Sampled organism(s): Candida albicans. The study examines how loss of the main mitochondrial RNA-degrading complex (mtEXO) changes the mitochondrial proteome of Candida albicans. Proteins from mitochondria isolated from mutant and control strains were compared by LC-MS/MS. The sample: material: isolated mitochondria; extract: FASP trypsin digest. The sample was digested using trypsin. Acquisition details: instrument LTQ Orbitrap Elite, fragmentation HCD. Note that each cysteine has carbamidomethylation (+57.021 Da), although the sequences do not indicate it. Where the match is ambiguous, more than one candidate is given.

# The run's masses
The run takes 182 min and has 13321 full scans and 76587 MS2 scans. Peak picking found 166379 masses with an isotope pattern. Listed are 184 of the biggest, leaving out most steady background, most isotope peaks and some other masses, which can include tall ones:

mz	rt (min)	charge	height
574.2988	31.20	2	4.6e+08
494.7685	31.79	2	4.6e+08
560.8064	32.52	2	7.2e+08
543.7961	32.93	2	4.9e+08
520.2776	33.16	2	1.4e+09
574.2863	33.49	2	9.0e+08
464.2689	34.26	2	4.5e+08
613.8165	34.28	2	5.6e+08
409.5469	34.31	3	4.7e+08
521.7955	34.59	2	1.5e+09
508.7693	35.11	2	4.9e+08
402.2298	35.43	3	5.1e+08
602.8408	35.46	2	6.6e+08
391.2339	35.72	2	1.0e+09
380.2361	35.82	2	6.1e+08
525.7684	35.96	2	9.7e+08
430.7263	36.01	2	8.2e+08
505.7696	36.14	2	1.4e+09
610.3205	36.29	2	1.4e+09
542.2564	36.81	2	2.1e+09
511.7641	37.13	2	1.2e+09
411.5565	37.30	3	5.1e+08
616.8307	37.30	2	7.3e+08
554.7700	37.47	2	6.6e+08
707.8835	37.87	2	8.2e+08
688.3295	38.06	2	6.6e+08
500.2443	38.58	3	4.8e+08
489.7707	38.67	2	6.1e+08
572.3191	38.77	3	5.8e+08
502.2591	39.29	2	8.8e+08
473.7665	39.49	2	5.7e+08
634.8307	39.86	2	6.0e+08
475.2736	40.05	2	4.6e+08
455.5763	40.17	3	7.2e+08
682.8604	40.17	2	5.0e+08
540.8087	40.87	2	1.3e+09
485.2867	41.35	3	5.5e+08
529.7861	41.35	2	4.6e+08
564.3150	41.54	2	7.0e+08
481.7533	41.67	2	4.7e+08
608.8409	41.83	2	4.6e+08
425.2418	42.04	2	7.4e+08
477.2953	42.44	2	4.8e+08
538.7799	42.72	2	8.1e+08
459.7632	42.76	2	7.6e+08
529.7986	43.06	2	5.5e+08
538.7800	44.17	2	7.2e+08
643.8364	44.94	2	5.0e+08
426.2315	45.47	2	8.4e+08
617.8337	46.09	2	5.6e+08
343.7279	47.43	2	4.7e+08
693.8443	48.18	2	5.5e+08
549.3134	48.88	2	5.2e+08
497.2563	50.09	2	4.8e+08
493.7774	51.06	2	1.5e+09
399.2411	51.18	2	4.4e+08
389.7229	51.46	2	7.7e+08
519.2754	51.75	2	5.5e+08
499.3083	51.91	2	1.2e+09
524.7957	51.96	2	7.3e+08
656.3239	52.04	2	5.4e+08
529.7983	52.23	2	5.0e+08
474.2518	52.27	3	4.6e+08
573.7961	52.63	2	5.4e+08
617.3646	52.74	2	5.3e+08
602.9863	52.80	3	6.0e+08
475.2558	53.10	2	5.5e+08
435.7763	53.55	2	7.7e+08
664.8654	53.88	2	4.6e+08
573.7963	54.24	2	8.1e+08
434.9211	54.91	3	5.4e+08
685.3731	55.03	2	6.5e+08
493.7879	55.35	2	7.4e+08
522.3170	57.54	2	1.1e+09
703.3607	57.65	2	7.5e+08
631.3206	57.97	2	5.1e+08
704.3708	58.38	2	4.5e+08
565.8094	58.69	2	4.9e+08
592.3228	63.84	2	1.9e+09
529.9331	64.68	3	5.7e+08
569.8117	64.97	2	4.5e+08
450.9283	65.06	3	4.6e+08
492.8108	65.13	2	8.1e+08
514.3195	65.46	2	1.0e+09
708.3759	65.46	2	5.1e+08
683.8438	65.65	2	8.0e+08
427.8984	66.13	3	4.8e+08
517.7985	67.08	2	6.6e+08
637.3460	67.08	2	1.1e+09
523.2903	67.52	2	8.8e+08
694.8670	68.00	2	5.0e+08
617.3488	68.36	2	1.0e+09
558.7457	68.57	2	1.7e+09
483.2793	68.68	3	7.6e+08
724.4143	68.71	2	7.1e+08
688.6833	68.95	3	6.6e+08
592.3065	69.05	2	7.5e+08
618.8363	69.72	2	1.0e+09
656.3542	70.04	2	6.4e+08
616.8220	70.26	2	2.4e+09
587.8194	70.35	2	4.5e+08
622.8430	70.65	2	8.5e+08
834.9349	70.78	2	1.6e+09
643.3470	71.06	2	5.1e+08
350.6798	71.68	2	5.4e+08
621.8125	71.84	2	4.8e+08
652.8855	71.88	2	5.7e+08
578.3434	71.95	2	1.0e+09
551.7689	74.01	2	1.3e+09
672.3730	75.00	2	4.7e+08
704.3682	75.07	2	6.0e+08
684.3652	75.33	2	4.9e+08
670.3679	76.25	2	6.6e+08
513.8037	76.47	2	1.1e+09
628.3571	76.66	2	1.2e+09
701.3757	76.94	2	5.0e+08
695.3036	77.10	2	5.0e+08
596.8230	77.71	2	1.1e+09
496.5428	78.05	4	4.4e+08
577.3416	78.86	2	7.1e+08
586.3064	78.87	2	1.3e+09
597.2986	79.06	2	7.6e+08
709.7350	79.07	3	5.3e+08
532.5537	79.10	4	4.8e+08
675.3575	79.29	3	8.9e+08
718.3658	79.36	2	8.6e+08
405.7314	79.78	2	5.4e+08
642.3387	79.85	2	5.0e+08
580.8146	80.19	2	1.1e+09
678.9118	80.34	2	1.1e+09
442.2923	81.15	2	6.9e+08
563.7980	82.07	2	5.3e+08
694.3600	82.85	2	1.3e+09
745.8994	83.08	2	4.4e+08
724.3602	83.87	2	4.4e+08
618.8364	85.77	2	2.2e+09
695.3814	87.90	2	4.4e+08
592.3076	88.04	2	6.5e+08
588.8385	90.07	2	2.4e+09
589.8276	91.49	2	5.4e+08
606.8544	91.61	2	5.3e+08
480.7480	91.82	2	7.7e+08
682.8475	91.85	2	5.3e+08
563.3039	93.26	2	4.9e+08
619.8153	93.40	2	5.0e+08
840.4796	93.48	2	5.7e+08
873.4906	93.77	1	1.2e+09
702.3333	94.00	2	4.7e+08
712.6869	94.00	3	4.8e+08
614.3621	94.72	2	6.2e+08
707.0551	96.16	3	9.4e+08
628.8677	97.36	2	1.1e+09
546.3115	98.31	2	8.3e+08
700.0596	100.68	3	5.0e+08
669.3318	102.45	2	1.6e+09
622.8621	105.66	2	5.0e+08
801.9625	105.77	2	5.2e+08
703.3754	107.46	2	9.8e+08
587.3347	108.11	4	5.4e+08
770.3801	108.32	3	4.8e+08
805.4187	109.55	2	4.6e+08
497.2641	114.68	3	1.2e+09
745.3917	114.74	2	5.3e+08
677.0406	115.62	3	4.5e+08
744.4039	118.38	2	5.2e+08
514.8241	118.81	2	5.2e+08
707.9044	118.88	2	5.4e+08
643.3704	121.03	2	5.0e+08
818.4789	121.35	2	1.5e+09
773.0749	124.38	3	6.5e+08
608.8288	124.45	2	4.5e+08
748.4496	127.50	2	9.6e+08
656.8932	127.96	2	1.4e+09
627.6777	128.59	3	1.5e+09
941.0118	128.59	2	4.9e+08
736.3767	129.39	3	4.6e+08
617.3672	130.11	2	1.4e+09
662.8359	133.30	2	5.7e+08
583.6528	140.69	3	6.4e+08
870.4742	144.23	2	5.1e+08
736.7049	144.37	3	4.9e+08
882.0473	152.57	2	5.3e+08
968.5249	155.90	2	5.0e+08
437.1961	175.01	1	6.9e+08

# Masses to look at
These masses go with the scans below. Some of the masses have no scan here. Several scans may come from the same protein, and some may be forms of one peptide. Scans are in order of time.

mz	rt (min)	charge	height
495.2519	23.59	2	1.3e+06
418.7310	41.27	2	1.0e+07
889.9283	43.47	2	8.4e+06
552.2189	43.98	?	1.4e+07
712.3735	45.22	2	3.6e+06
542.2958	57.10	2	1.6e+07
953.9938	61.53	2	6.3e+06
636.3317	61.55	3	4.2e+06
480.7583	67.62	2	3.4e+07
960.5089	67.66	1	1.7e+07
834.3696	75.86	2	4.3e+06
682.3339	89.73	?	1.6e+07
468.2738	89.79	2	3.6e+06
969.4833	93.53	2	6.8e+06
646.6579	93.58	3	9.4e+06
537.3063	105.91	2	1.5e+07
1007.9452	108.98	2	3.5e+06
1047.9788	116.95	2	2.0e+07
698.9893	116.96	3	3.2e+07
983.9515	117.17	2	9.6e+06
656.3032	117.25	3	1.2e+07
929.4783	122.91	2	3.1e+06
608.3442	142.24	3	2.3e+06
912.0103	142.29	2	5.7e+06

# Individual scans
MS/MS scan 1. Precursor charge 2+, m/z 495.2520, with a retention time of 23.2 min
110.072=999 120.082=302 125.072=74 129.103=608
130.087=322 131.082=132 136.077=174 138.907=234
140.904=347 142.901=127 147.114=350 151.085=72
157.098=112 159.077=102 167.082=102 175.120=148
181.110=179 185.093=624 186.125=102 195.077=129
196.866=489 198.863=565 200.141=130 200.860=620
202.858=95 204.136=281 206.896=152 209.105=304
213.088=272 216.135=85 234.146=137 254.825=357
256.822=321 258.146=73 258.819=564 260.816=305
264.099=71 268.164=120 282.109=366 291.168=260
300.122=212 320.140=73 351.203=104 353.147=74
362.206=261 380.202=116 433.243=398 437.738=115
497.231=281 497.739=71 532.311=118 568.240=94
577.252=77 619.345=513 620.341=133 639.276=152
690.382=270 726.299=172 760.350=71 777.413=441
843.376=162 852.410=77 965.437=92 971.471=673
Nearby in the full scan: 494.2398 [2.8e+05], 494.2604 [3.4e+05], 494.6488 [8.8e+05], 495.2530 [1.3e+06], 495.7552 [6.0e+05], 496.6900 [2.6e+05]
Fragment annotation:
y1-H2O: 129.103
y1-NH3: 130.087
y1: 147.114
a2: 185.093
b2-H2O: 195.077
b2: 213.088
y2-H2O: 216.135
y2: 234.146
y6-NH3++: 258.146
b3-H2O: 282.109
y3: 291.168
b3: 300.122
b4-H2O: 353.147
y4: 362.206
y9-H2O++: 380.202
y5: 433.243
y10++: 437.738
y6: 532.311
y7: 619.345
y8: 690.382
y9: 777.413
Candidate sequences:
1) DPSASVAAGSK (99%)
Source protein: 2-oxoglutarate dehydrogenase, mitochondrial (KGD1, A0A1D8PJ26)

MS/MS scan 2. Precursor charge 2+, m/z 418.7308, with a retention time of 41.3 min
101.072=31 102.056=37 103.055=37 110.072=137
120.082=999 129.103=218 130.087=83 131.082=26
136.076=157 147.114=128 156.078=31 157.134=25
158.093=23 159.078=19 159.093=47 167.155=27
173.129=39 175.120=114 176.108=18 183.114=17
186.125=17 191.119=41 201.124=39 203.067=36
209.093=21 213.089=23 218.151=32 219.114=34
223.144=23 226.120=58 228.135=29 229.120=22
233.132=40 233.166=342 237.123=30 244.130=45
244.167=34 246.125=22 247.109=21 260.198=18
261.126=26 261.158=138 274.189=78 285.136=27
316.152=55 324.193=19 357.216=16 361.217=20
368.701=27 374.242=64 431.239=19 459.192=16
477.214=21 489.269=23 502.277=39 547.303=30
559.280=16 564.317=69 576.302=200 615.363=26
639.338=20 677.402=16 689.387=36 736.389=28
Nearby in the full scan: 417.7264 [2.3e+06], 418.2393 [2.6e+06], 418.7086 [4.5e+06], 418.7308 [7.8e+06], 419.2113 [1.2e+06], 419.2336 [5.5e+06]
Fragment annotation:
F immonium: 120.082
y1-H2O: 129.103
y1-NH3: 130.087
y1: 147.114
internal IS-CO: 173.129
internal IS-H2O: 183.114
internal IS: 201.124
internal SD: 203.067
internal LN: 228.135
internal DL: 229.120
a2: 233.166
y2-NH3: 244.130
b2: 261.158
internal ISD: 316.152
y3-NH3: 357.216
y3: 374.242
y4: 489.269
y5-NH3: 559.280
b5: 576.302
y6: 689.387
Candidate sequences:
1) FISDLNK (99%)
Source protein: Uncharacterized protein (CAALFM_C105660CA, A0A1D8PDK7)

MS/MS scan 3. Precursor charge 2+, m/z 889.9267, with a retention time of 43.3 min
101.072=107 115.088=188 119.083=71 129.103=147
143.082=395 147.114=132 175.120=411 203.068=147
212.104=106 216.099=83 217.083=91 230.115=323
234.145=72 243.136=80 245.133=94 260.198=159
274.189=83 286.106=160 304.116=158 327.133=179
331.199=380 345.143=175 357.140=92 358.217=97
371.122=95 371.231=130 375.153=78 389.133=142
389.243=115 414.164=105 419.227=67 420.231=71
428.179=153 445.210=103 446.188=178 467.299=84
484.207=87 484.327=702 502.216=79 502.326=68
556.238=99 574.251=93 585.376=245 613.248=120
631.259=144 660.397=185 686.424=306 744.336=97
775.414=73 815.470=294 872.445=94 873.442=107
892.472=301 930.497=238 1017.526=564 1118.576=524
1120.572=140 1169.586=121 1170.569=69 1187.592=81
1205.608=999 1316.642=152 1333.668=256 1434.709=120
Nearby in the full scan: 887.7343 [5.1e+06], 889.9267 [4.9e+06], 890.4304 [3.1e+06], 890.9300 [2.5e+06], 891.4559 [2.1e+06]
Fragment annotation: -
Candidate sequences: no confident match

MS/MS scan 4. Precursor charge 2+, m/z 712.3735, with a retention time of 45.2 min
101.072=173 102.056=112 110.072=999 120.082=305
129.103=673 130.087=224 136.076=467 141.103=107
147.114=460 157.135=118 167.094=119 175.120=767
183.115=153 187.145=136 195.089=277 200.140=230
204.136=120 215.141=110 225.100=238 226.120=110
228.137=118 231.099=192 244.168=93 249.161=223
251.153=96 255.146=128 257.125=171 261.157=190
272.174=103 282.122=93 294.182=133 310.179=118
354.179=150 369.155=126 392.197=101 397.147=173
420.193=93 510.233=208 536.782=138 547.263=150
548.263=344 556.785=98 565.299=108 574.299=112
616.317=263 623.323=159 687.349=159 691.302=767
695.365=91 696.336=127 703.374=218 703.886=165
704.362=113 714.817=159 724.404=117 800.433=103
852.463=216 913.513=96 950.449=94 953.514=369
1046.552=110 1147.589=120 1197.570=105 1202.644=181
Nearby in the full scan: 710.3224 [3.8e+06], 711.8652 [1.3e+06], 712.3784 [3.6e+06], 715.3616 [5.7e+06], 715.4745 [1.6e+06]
Fragment annotation:
Q immonium: 101.072
H immonium: 110.072
Y immonium: 136.076
y1: 175.120
a2: 249.161
b9-H2O++: 510.233
y9-H2O++: 536.782
y10-H2O++: 565.299
y10++: 574.299
b11-H2O++: 616.317
parent-H2O++: 703.374
y6: 724.404
y7: 852.463
y8: 953.514
y10: 1147.589
Candidate sequences:
1) YLGHTQSSYIVR (80%)
2) SGDHLLIAGPNGSGK isolated at M+1 (10%)
More than one sequence is compatible with the scan.
Source protein: Glucose-induced degradation complex subunit (CAALFM_C703240WA, A0A1D8PR97), if the peptide is right

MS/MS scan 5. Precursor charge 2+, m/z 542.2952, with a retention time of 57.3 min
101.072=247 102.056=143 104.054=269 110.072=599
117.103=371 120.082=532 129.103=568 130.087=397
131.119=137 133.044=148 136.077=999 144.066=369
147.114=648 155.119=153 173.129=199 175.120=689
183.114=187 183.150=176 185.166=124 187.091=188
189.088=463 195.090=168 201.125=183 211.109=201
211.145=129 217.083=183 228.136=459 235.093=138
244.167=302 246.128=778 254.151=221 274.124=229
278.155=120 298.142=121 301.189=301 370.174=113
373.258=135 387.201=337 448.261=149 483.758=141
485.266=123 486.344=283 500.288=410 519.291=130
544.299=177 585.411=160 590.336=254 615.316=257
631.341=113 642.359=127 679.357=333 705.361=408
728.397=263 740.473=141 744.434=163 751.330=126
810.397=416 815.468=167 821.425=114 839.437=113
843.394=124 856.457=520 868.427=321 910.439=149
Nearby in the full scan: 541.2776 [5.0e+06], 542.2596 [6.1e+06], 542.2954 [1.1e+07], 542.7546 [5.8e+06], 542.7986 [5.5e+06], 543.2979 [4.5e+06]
Fragment annotation:
Q immonium: 101.072
y1: 175.120
b2-NH3: 211.109
b2: 228.136
y3-NH3: 370.174
y3: 387.201
y8-H2O++: 483.758
y4: 500.288
y5: 615.316
y6: 728.397
y7-NH3: 839.437
y7: 856.457
Candidate sequences:
1) VQQLDLPDR (99%)
Source protein: Uncharacterized protein (CAALFM_C105660CA, A0A1D8PDK7)
Probably mixed in: DTYDAAFGPK, charge 2, m/z 542.75; its peaks: y1 147.114, b2 217.083, y2 244.167, y3 301.189, y4 448.261, y6 590.336, y7 705.361, y8 868.427

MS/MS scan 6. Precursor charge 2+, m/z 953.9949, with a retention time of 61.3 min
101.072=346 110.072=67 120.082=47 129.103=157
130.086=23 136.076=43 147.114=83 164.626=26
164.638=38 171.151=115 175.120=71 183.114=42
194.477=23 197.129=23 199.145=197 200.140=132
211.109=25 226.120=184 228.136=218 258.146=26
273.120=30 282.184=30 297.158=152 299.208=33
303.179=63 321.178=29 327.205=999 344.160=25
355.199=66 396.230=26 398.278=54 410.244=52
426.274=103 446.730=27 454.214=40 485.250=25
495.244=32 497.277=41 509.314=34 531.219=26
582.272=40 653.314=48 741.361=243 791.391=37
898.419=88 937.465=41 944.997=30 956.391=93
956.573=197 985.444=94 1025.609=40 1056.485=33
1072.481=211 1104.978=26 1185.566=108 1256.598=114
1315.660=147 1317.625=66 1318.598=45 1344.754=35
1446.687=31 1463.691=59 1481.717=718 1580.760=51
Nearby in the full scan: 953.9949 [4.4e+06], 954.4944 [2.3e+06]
Fragment annotation:
Q immonium: 101.072
y1-H2O: 129.103
y1-NH3: 130.086
y1: 147.114
a2: 171.151
internal VP: 197.129
b2: 199.145
internal VQ-CO: 200.140
internal PQ: 226.120
internal VQ: 228.136
internal PQA: 297.158
a3: 299.208
y3: 321.178
b3: 327.205
internal VPQA: 396.230
a4: 398.278
internal PQAL: 410.244
b4: 426.274
y5: 495.244
internal PQALS: 497.277
y6: 582.272
y7: 653.314
y16++: 741.361
y10: 898.419
parent-H2O++: 944.997
y11: 985.444
y12: 1072.481
y13: 1185.566
y14: 1256.598
y16: 1481.717
Candidate sequences:
1) VVQVPQALSSGTSASSSSSK (99%)
Source protein: Uncharacterized protein (CAALFM_C105660CA, A0A1D8PDK7)

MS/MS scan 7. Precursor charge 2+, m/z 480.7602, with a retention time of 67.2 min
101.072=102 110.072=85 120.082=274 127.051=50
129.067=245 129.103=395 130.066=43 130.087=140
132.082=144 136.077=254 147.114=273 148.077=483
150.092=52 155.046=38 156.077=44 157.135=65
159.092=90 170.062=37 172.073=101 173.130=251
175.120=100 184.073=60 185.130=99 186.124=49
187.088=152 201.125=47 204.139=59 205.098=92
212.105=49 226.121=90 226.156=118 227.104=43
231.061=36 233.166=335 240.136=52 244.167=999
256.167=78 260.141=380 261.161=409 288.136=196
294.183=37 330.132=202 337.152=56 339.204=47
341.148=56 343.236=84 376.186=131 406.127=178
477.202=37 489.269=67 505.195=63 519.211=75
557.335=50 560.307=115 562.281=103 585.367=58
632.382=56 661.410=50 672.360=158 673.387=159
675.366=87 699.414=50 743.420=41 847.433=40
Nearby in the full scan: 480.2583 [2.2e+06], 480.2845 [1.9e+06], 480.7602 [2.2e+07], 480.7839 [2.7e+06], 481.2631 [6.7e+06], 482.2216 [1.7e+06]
Fragment annotation:
y1-H2O: 129.103
y1-NH3: 130.087
y1: 147.114
W immonium: 159.092
a2: 260.141
y2: 261.161
b2: 288.136
y3: 376.186
y4: 489.269
y5: 560.307
y6: 673.387
Candidate sequences:
1) TWIAIDNK (90%)
Source protein: Uncharacterized protein (CAALFM_C105660CA, A0A1D8PDK7)

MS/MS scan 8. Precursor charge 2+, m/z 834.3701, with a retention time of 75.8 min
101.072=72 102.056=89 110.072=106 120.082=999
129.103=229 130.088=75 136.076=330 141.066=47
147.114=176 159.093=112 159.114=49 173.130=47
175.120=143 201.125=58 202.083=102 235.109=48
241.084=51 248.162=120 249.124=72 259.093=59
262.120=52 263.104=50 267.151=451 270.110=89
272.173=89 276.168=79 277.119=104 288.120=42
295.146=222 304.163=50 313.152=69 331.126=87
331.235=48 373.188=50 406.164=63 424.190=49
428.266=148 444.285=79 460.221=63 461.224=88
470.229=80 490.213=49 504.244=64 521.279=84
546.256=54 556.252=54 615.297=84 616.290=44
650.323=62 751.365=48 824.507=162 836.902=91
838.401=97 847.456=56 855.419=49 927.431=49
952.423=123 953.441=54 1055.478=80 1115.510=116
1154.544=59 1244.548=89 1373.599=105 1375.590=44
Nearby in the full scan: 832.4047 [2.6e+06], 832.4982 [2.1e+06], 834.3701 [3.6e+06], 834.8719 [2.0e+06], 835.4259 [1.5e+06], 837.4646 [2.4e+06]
Fragment annotation:
E immonium: 102.056
F immonium: 120.082
y1-H2O: 129.103
y1-NH3: 130.088
Y immonium: 136.076
y1: 147.114
internal NS: 202.083
internal EE-H2O: 241.084
y2: 248.162
internal FE-CO: 249.124
internal EE: 259.093
a2: 267.151
internal FE: 277.119
b2: 295.146
internal FEE: 406.164
b3: 424.190
y4: 521.279
y5: 650.323
y6: 751.365
y7: 838.401
y9: 1115.510
y10: 1244.548
y11: 1373.599
Candidate sequences:
1) FFEEYNSTECITK (99%)
Source protein: Uncharacterized protein (CAALFM_C105660CA, A0A1D8PDK7)

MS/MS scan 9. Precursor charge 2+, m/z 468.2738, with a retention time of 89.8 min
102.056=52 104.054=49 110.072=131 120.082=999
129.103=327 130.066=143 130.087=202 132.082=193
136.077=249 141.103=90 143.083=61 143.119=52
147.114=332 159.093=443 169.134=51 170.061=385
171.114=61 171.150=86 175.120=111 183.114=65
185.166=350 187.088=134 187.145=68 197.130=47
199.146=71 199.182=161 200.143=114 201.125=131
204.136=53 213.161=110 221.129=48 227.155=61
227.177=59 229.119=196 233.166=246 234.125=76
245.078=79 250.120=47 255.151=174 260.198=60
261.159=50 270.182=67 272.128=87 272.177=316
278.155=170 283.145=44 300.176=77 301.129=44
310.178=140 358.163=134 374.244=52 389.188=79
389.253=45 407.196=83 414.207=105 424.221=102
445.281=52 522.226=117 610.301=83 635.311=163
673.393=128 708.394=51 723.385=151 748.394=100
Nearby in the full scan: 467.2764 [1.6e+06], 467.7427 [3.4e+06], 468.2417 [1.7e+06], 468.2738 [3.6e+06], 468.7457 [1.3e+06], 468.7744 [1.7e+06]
Fragment annotation:
y1-H2O: 129.103
y1-NH3: 130.087
Y immonium: 136.077
y1: 147.114
W immonium: 159.093
a2: 185.166
b2: 213.161
y2: 310.178
y3-NH3: 407.196
y3: 424.221
y4: 610.301
y5: 723.385
Candidate sequences:
1) LVLWNYK (99%)
Source protein: Uncharacterized protein (CAALFM_C105660CA, A0A1D8PDK7)

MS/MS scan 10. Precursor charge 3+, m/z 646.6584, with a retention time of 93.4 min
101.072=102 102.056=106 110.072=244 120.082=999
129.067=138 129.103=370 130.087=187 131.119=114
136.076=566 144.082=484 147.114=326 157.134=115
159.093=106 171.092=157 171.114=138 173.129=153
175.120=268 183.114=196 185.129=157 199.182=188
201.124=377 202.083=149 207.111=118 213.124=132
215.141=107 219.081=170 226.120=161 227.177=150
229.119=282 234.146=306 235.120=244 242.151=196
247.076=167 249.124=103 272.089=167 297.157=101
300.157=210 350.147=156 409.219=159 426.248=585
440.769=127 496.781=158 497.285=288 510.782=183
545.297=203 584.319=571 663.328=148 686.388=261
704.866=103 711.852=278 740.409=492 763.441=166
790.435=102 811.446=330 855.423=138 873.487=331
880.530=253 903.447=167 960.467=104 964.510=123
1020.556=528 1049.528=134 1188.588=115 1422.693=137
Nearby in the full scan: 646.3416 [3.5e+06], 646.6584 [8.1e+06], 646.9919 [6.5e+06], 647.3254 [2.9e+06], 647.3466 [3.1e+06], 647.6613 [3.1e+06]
Fragment annotation:
E immonium: 102.056
H immonium: 110.072
F immonium: 120.082
y1-H2O: 129.103
y1-NH3: 130.087
Y immonium: 136.076
y1: 147.114
a2: 201.124
b2: 229.119
y2: 234.146
internal PHD: 350.147
y5-H2O: 545.297
y11++: 663.328
y12++: 711.852
y15++: 855.423
y8: 960.467
y10: 1188.588
y12: 1422.693
Candidate sequences:
1) IDSSIPHDIFYSETVSK (90%)
Source protein: Uncharacterized protein (CAALFM_C105660CA, A0A1D8PDK7)

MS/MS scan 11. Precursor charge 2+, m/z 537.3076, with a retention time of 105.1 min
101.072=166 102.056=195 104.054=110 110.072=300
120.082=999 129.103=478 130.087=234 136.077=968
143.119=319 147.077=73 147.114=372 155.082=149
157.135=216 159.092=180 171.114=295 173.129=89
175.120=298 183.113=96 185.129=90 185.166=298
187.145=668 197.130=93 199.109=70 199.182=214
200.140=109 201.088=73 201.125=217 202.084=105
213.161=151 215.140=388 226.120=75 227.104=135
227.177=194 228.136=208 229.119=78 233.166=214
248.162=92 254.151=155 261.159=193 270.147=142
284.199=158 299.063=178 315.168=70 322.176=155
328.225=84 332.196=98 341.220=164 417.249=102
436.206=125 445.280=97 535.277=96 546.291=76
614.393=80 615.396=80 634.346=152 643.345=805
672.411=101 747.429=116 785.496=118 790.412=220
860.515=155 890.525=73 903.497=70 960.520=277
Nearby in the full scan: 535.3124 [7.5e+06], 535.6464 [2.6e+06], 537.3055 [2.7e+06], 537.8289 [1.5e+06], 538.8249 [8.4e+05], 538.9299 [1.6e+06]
Fragment annotation:
E immonium: 102.056
F immonium: 120.082
a2: 143.119
b2: 171.114
y1: 175.120
b3: 284.199
y5++: 322.176
y3: 417.249
y4: 546.291
y5: 643.345
y6: 790.412
y7: 903.497
y8: 960.520
Candidate sequences:
1) IGLFPEIER (99%)
Source protein: Uncharacterized protein (CAALFM_C105660CA, A0A1D8PDK7)

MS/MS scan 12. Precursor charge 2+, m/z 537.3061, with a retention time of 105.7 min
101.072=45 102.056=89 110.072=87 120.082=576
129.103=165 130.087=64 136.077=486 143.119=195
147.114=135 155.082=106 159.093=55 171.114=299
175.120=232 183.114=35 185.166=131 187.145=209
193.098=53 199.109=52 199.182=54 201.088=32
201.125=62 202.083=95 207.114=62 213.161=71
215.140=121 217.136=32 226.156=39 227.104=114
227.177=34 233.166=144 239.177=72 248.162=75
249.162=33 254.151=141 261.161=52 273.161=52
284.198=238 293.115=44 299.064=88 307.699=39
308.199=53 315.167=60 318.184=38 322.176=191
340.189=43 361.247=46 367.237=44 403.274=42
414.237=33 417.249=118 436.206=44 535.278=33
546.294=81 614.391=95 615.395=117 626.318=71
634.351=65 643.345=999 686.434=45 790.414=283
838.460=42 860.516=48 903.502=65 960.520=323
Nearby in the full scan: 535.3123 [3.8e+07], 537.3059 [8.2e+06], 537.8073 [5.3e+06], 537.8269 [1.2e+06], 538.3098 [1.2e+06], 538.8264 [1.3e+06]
The same precursor as scan 11. Recurring here: scan 11's y1, y3, y4, y5, y5++, y6, y7 and y8.
Fragment annotation:
E immonium: 102.056
F immonium: 120.082
a2: 143.119
b2: 171.114
y1: 175.120
internal PE-CO: 199.109
internal PE: 227.104
internal LF-CO: 233.166
internal LF: 261.161
b3: 284.198
internal GLF: 318.184
y5++: 322.176
internal PEI: 340.189
y3: 417.249
y4: 546.294
y5-NH3: 626.318
y5: 643.345
y6: 790.414
y7: 903.502
y8: 960.520
Candidate sequences:
1) IGLFPEIER (99%)
Source protein: Uncharacterized protein (CAALFM_C105660CA, A0A1D8PDK7)

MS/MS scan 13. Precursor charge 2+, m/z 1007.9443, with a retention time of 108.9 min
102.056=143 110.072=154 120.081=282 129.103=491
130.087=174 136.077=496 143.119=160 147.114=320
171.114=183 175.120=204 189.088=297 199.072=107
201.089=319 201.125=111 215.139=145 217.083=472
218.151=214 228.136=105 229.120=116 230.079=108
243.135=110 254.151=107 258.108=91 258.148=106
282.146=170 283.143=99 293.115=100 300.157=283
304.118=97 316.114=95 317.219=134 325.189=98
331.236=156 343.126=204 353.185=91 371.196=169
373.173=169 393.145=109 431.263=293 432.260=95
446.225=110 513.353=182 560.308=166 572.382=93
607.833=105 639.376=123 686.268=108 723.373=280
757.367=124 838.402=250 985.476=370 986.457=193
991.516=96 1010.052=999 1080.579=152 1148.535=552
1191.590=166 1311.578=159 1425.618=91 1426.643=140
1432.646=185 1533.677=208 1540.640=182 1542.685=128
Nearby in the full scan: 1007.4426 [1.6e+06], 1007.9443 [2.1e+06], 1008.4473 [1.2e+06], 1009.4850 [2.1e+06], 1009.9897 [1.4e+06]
Fragment annotation:
E immonium: 102.056
F immonium: 120.081
y1-H2O: 129.103
y1-NH3: 130.087
Y immonium: 136.077
internal GL-CO: 143.119
y1: 147.114
internal GL: 171.114
a2: 189.088
b2-H2O: 199.072
internal LD-CO: 201.125
b2: 217.083
internal LD: 229.120
internal DN: 230.079
internal SGL: 258.148
internal YE: 293.115
b3: 304.118
y3: 317.219
b4-H2O: 343.126
internal SGLD: 373.173
internal DNY: 393.145
y4: 431.263
y5: 560.308
b7-NH3: 686.268
y6: 723.373
y7: 838.402
y8: 985.476
y9: 1148.535
y10: 1311.578
y11: 1425.618
y12: 1540.640
Candidate sequences:
1) SESGLDNYYFDYENGLK isolated at M+1 (85%)
2) SESGLDN[Deamidated]YYFDYENGLK (10%)
The extra dalton could be deamidation or an isotope peak.
Source protein: Uncharacterized protein (CAALFM_C105660CA, A0A1D8PDK7)

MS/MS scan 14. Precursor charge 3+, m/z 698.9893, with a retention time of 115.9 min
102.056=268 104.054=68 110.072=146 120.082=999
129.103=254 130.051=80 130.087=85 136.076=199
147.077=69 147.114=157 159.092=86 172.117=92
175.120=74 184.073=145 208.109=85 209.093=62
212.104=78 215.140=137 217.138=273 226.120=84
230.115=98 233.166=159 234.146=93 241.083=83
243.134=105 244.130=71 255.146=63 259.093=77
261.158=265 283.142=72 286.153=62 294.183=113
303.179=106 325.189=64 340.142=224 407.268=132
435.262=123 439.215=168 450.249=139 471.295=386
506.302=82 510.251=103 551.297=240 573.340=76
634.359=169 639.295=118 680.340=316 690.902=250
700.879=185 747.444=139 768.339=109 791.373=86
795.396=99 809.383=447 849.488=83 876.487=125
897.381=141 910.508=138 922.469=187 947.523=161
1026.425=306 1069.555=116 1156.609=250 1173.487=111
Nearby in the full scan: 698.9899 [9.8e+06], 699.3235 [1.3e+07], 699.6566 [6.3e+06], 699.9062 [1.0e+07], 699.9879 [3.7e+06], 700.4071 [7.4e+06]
Fragment annotation:
E immonium: 102.056
M immonium: 104.054
H immonium: 110.072
F immonium: 120.082
y1-NH3: 130.051
y1: 147.077
internal LE-CO: 215.140
internal EE-H2O: 241.083
internal LE: 243.134
internal EE: 259.093
y2-NH3: 286.153
y2: 303.179
b3: 340.142
b4: 439.215
y3: 450.249
b5: 510.251
y4: 551.297
b6: 639.295
y5: 680.340
b7: 768.339
y6-H2O: 791.373
y6: 809.383
b8: 897.381
y7: 922.469
b9: 1026.425
b10: 1173.487
Candidate sequences:
1) AMHVAEEEEFLEETFRQ (99%)
Source protein: 2-oxoglutarate dehydrogenase, mitochondrial (KGD1, A0A1D8PJ26)
Probably mixed in: QPLLAEIYPLNK, charge 2, m/z 699.91; its peaks: y1 147.114, b2 226.120, y2 261.158, y4 471.295, y5 634.359, y6 747.444, y7 876.487, y8 947.523

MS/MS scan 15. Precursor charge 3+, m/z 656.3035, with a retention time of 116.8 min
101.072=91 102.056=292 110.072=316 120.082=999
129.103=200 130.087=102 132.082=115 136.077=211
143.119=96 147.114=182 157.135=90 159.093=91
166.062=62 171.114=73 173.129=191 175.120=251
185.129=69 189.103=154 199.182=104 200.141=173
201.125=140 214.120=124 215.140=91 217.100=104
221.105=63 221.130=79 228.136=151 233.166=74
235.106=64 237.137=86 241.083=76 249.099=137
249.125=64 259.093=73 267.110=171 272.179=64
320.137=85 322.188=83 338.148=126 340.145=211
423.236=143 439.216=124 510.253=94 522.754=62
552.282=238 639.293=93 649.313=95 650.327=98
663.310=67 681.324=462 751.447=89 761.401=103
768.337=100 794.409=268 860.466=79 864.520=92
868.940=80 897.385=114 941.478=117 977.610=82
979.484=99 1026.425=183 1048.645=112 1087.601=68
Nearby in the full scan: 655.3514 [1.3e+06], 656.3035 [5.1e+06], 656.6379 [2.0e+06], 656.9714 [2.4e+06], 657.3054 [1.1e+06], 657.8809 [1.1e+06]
Against scan 14, this peptide measures about 128.06 Da lighter. Recurring here: scan 14's b3, b4, b5, b6, b7, b8 and b9. Shifted by that mass: scan 14's y2 to 175.120 (y1 here), y3 to 322.188 (y2 here), y4 to 423.236 (y3 here), y5 to 552.282 (y4 here), y6 to 681.324 (y5 here).
Fragment annotation:
E immonium: 102.056
H immonium: 110.072
F immonium: 120.082
internal VA-CO: 143.119
internal VA: 171.114
y1: 175.120
internal TF-CO: 221.130
internal HV: 237.137
internal EE-H2O: 241.083
internal TF: 249.125
internal EE: 259.093
y2: 322.188
b3: 340.145
y3: 423.236
b4: 439.216
b5: 510.253
y4: 552.282
b6: 639.293
y5-H2O: 663.310
y5: 681.324
b7: 768.337
y6: 794.409
b8: 897.385
y7: 941.478
b9: 1026.425
Candidate sequences:
1) AMHVAEEEEFLEETFR (99%)
Source protein: 2-oxoglutarate dehydrogenase, mitochondrial (KGD1, A0A1D8PJ26)

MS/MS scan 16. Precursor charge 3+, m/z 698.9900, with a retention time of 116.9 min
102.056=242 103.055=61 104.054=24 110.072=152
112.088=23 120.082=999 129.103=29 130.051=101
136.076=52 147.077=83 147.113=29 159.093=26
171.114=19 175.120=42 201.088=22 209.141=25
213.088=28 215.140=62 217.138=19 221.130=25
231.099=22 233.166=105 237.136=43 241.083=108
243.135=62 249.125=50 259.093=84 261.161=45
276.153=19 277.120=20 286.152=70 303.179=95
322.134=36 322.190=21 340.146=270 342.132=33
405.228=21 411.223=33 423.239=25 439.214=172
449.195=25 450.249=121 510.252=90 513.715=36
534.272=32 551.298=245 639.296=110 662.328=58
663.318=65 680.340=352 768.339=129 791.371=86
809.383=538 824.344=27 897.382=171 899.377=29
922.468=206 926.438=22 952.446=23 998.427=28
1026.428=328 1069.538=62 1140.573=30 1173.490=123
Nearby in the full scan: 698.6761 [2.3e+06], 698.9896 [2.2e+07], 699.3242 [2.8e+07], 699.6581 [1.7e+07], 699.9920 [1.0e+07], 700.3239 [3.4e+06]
Same precursor as scan 14. The peaks in common include that scan's b10, y1, y2, y3, y4, y5, y6 and y7.
Fragment annotation:
E immonium: 102.056
M immonium: 104.054
H immonium: 110.072
R-NH3 immonium: 112.088
F immonium: 120.082
y1-NH3: 130.051
y1: 147.077
internal VA: 171.114
internal AE: 201.088
internal HV-CO: 209.141
internal ET-H2O: 213.088
internal LE-CO: 215.140
internal TF-CO: 221.130
internal ET: 231.099
internal FL-CO: 233.166
internal HV: 237.136
internal EE-H2O: 241.083
internal LE: 243.135
internal TF: 249.125
internal EE: 259.093
internal FL: 261.161
y4++: 276.153
internal EF: 277.120
y2-NH3: 286.152
y2: 303.179
b3-H2O: 322.134
b3: 340.146
internal TFR: 405.228
a4: 411.223
b4: 439.214
b8++: 449.195
y3: 450.249
b5: 510.252
b9++: 513.715
y4-NH3: 534.272
y4: 551.298
b6: 639.296
y5-H2O: 662.328
y5-NH3: 663.318
y5: 680.340
b7: 768.339
y6-H2O: 791.371
y6: 809.383
b8: 897.382
y7: 922.468
a9: 998.427
b9: 1026.428
y8: 1069.538
b10: 1173.490
Candidate sequences:
1) AMHVAEEEEFLEETFRQ (99%)
Source protein: 2-oxoglutarate dehydrogenase, mitochondrial (KGD1, A0A1D8PJ26)

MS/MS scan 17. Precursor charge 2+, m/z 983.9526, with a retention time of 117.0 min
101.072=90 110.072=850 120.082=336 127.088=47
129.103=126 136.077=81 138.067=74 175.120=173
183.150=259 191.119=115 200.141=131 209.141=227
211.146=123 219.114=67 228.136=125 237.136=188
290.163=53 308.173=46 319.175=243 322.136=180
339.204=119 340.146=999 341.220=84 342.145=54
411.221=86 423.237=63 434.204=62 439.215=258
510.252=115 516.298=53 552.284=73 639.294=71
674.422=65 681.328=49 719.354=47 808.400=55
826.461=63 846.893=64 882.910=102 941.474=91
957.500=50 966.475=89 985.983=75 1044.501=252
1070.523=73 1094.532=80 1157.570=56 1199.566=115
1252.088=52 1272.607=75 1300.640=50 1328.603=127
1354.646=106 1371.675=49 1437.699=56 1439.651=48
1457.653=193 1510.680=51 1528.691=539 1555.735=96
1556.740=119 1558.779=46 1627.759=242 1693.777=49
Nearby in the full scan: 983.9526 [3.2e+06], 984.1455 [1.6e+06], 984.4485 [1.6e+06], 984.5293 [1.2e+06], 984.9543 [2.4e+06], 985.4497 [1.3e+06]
Same neutral mass as scan 15, at another charge and at about the same time. The peaks in common include that scan's b4, b5, b6, y1, y3, y4, y5 and y7.
Fragment annotation:
H immonium: 110.072
F immonium: 120.082
y1: 175.120
internal HV-CO: 209.141
internal HV: 237.136
internal HVA: 308.173
b3-H2O: 322.136
b3: 340.146
a4: 411.221
y3: 423.237
b4: 439.215
b5: 510.252
y4: 552.284
b6: 639.294
y5: 681.328
y14++: 882.910
y7: 941.474
y8: 1070.523
y9: 1199.566
y10: 1328.603
y11-H2O: 1439.651
y11: 1457.653
y12-H2O: 1510.680
y12: 1528.691
y13: 1627.759
Candidate sequences:
1) AMHVAEEEEFLEETFR (99%)
Source protein: 2-oxoglutarate dehydrogenase, mitochondrial (KGD1, A0A1D8PJ26)
Probably mixed in: AFPLQTNLEEIHGGSPYGAGTFAGVDGSR, charge 3, m/z 983.48; its peaks: b2 219.114, y3 319.175, y4 434.204, y8 808.400, y10 966.475, y12 1094.532, y14 1354.646

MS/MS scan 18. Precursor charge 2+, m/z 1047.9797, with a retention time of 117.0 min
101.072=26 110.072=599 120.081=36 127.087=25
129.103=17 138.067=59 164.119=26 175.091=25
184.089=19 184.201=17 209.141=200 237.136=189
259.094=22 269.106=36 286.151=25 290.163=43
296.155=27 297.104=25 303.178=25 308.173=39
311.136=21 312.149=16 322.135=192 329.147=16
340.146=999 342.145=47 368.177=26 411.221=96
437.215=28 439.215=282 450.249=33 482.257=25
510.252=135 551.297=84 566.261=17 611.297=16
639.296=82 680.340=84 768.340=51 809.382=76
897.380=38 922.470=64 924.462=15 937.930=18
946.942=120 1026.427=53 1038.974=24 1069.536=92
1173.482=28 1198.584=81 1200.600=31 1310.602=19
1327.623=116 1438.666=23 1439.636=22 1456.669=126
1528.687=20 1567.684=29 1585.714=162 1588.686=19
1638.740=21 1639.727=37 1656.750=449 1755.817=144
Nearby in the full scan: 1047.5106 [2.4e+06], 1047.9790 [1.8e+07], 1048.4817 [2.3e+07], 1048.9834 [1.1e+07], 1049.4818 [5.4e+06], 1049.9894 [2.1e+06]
Same neutral mass as scan 14, at another charge. Shared peaks include scan 14's b8, b9, y2, y3, y4, y5, y6 and y7.
Fragment annotation:
Q immonium: 101.072
H immonium: 110.072
F immonium: 120.081
a2: 175.091
internal HV-CO: 209.141
internal HV: 237.136
internal EE: 259.094
internal MH: 269.106
y2-NH3: 286.151
y2: 303.178
internal HVA: 308.173
a3: 312.149
b3-H2O: 322.135
b3: 340.146
internal MHV: 368.177
a4: 411.221
internal HVAE: 437.215
b4: 439.215
y3: 450.249
a5: 482.257
b5: 510.252
y4: 551.297
a6: 611.297
b6: 639.296
y5: 680.340
b7: 768.340
y6: 809.382
b8: 897.380
y7: 922.470
y15-H2O++: 937.930
y15++: 946.942
b9: 1026.427
parent-H2O++: 1038.974
y8: 1069.536
y9: 1198.584
y10-NH3: 1310.602
y10: 1327.623
y11-H2O: 1438.666
y11-NH3: 1439.636
y11: 1456.669
y12: 1585.714
y13-H2O: 1638.740
y13-NH3: 1639.727
y13: 1656.750
y14: 1755.817
Candidate sequences:
1) AMHVAEEEEFLEETFRQ (99%)
Source protein: 2-oxoglutarate dehydrogenase, mitochondrial (KGD1, A0A1D8PJ26)

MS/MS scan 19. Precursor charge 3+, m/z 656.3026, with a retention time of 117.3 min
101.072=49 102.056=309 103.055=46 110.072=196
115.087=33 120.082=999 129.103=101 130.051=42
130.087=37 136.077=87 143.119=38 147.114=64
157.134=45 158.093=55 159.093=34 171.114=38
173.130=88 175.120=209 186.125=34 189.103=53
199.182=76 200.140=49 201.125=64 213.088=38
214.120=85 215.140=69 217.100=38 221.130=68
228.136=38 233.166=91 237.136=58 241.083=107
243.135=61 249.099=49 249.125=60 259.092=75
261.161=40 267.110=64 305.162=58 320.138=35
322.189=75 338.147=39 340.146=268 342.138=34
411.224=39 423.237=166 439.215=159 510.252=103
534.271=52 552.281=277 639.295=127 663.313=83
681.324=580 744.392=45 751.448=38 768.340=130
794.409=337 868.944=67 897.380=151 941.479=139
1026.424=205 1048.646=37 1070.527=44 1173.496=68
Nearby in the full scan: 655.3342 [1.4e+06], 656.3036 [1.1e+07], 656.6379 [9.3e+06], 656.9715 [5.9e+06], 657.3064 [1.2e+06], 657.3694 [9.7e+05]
The same precursor as scan 15. The peaks in common include scan 15's b9, y1, y2, y3, y4, y5, y6 and y7.
Fragment annotation:
E immonium: 102.056
H immonium: 110.072
F immonium: 120.082
internal VA-CO: 143.119
y1-NH3: 158.093
internal VA: 171.114
y1: 175.120
internal LE-CO: 215.140
internal TF-CO: 221.130
internal FL-CO: 233.166
internal HV: 237.136
internal EE-H2O: 241.083
internal LE: 243.135
internal TF: 249.125
internal EE: 259.092
internal FL: 261.161
y2-NH3: 305.162
y2: 322.189
b3: 340.146
y3: 423.237
b4: 439.215
b5: 510.252
y4-H2O: 534.271
y4: 552.281
b6: 639.295
y5-H2O: 663.313
y5: 681.324
b7: 768.340
y6: 794.409
b8: 897.380
y7: 941.479
b9: 1026.424
y8: 1070.527
b10: 1173.496
Candidate sequences:
1) AMHVAEEEEFLEETFR (99%)
Source protein: 2-oxoglutarate dehydrogenase, mitochondrial (KGD1, A0A1D8PJ26)

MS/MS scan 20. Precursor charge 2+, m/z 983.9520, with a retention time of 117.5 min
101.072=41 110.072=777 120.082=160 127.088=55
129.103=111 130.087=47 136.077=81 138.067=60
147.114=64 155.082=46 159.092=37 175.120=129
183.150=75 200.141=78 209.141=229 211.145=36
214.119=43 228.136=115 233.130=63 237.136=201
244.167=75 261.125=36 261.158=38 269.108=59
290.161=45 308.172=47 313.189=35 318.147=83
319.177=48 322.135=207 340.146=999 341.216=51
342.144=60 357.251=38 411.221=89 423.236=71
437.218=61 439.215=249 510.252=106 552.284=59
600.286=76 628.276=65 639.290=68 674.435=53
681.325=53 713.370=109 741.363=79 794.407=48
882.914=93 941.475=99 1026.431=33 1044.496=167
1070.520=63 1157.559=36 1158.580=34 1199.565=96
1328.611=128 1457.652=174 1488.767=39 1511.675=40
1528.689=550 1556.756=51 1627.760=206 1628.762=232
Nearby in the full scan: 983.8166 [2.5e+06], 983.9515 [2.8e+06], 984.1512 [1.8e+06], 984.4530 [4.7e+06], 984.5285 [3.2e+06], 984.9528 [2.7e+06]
The same neutral mass as scan 15, in a different charge state. Recurring here: that scan's b6, b9, y1, y3, y4, y5, y6 and y7.
Fragment annotation:
H immonium: 110.072
F immonium: 120.082
y1: 175.120
internal HV-CO: 209.141
internal HV: 237.136
internal MH: 269.108
internal HVA: 308.172
b3-H2O: 322.135
b3: 340.146
a4: 411.221
y3: 423.236
internal HVAE: 437.218
b4: 439.215
b5: 510.252
y4: 552.284
y9++: 600.286
b6: 639.290
y5: 681.325
y6: 794.407
y14++: 882.914
y7: 941.475
b9: 1026.431
y8: 1070.520
y9: 1199.565
y10: 1328.611
y11: 1457.652
y12-NH3: 1511.675
y12: 1528.689
y13: 1627.760
y13 13C: 1628.762
Candidate sequences:
1) AMHVAEEEEFLEETFR (99%)
Source protein: 2-oxoglutarate dehydrogenase, mitochondrial (KGD1, A0A1D8PJ26)

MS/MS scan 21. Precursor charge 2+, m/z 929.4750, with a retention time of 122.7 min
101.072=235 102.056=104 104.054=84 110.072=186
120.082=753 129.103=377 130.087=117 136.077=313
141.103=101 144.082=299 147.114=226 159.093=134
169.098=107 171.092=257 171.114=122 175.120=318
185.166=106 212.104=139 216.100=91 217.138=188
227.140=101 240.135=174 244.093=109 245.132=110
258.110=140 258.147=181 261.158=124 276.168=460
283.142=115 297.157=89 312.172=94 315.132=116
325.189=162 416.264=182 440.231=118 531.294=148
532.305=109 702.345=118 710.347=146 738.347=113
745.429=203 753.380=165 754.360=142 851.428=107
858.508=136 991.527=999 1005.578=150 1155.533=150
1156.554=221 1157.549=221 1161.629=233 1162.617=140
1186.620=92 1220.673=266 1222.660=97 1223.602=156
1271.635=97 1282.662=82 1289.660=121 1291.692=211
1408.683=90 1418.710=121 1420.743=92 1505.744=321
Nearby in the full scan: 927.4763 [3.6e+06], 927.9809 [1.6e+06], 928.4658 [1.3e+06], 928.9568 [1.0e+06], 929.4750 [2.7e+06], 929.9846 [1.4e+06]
Fragment annotation:
Q immonium: 101.072
E immonium: 102.056
F immonium: 120.082
y1: 175.120
internal NEA: 315.132
y3: 416.264
y4: 531.294
y6: 745.429
y7: 858.508
y8: 1005.578
y10: 1220.673
y11: 1291.692
y12: 1420.743
Candidate sequences:
1) SSFNEASQFLTIDQIR isolated at M+2 (98%)
Source protein: Uncharacterized protein (CAALFM_C105660CA, A0A1D8PDK7)

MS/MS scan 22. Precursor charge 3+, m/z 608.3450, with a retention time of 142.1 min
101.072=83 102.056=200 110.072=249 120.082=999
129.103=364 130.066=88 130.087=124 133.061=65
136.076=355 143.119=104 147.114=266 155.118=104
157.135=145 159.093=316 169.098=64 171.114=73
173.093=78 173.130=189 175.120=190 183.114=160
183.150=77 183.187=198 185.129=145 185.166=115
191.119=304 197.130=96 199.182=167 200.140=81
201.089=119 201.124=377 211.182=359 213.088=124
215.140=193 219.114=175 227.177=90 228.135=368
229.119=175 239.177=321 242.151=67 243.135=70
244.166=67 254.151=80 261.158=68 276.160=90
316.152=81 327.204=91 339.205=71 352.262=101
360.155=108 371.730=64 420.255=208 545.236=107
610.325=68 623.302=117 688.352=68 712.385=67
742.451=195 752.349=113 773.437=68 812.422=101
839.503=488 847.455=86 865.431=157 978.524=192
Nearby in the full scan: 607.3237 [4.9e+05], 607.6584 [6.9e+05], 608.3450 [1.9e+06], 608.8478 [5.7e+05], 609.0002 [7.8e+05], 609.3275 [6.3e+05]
Fragment annotation:
Q immonium: 101.072
F immonium: 120.082
y1-H2O: 129.103
y1-NH3: 130.087
y1: 147.114
a2: 200.140
b2: 228.135
b3: 327.204
internal PLQ: 339.205
internal PDF: 360.155
y7++: 371.730
y8++: 420.255
internal PDFAN: 545.236
y7: 742.451
y8: 839.503
Candidate sequences:
1) INVPDFANLPPLQLGSK (90%)
Source protein: Uncharacterized protein (CAALFM_C105660CA, A0A1D8PDK7)

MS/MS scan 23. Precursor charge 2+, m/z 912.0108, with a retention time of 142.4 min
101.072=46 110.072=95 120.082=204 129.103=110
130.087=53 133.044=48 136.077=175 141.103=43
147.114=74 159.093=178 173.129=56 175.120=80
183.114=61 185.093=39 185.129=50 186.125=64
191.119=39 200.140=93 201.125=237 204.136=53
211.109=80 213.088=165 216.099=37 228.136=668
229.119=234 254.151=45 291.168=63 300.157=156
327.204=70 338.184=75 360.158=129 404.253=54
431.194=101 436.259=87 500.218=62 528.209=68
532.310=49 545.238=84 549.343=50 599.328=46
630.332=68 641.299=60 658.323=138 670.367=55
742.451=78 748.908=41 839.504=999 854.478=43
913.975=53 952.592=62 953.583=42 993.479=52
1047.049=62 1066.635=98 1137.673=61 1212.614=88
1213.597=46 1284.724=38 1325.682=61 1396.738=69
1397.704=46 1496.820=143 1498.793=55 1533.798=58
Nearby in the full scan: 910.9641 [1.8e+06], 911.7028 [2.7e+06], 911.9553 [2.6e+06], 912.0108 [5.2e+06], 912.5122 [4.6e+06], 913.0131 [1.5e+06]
The same neutral mass as scan 22, in a different charge state and at about the same time. Shared peaks include scan 22's b2, b3, y1, y7 and y8.
Fragment annotation:
Q immonium: 101.072
F immonium: 120.082
y1-H2O: 129.103
y1-NH3: 130.087
y1: 147.114
internal PD-CO: 185.093
a2: 200.140
b2-NH3: 211.109
internal PD: 213.088
b2: 228.136
y3: 291.168
b3: 327.204
internal PDF: 360.158
y4: 404.253
internal PDFA: 431.194
internal PPLQ: 436.259
y5: 532.310
internal PDFAN: 545.238
internal PPLQL: 549.343
internal PDFANL: 658.323
y7: 742.451
y14++: 748.908
y8: 839.504
y9: 952.592
y10: 1066.635
y11: 1137.673
y12: 1284.724
y14: 1496.820
Candidate sequences:
1) INVPDFANLPPLQLGSK (98%)
Source protein: Uncharacterized protein (CAALFM_C105660CA, A0A1D8PDK7)

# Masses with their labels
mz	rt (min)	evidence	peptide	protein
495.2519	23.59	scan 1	DPSASVAAGSK	KGD1
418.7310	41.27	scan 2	FISDLNK	Uncharacterized protein (A0A1D8PDK7)
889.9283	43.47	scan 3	unknown	-
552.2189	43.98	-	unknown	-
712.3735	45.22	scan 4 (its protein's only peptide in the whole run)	YLGHTQSSYIVR (uncertain)	Glucose-induced degradation complex subunit (A0A1D8PR97), if the peptide is right (rests on one peptide)
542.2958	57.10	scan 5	VQQLDLPDR	Uncharacterized protein (A0A1D8PDK7)
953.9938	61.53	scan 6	VVQVPQALSSGTSASSSSSK	Uncharacterized protein (A0A1D8PDK7)
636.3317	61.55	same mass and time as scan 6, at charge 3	VVQVPQALSSGTSASSSSSK	Uncharacterized protein (A0A1D8PDK7)
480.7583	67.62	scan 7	TWIAIDNK	Uncharacterized protein (A0A1D8PDK7)
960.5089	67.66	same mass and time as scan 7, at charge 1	TWIAIDNK	Uncharacterized protein (A0A1D8PDK7)
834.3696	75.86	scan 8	FFEEYNSTECITK	Uncharacterized protein (A0A1D8PDK7)
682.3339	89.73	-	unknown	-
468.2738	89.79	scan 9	LVLWNYK	Uncharacterized protein (A0A1D8PDK7)
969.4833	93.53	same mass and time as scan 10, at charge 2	IDSSIPHDIFYSETVSK	Uncharacterized protein (A0A1D8PDK7)
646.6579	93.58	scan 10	IDSSIPHDIFYSETVSK	Uncharacterized protein (A0A1D8PDK7)
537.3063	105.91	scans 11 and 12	IGLFPEIER	Uncharacterized protein (A0A1D8PDK7)
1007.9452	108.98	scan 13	SESGLDNYYFDYENGLK isolated at M+1	Uncharacterized protein (A0A1D8PDK7)
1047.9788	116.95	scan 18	AMHVAEEEEFLEETFRQ	KGD1
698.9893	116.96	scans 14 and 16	AMHVAEEEEFLEETFRQ	KGD1
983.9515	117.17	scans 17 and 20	AMHVAEEEEFLEETFR	KGD1
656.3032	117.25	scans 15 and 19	AMHVAEEEEFLEETFR	KGD1
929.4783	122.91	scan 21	SSFNEASQFLTIDQIR isolated at M+2	Uncharacterized protein (A0A1D8PDK7)
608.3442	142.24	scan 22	INVPDFANLPPLQLGSK	Uncharacterized protein (A0A1D8PDK7)
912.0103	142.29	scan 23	INVPDFANLPPLQLGSK	Uncharacterized protein (A0A1D8PDK7)

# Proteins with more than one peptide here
- Scans 1, 14, 15, 16, 17, 18, 19 and 20: 3 peptides of 2-oxoglutarate dehydrogenase, mitochondrial (KGD1, A0A1D8PJ26). These scans cover residues 969-996 of its 996 residues.
- Scans 2, 5, 6, 7, 8, 9, 10, 11, 12, 13, 21, 22 and 23: 11 peptides of Uncharacterized protein (CAALFM_C105660CA, A0A1D8PDK7). These scans cover residues 2-21, 72-129, 137-182 and 186-201 of its 1426 residues.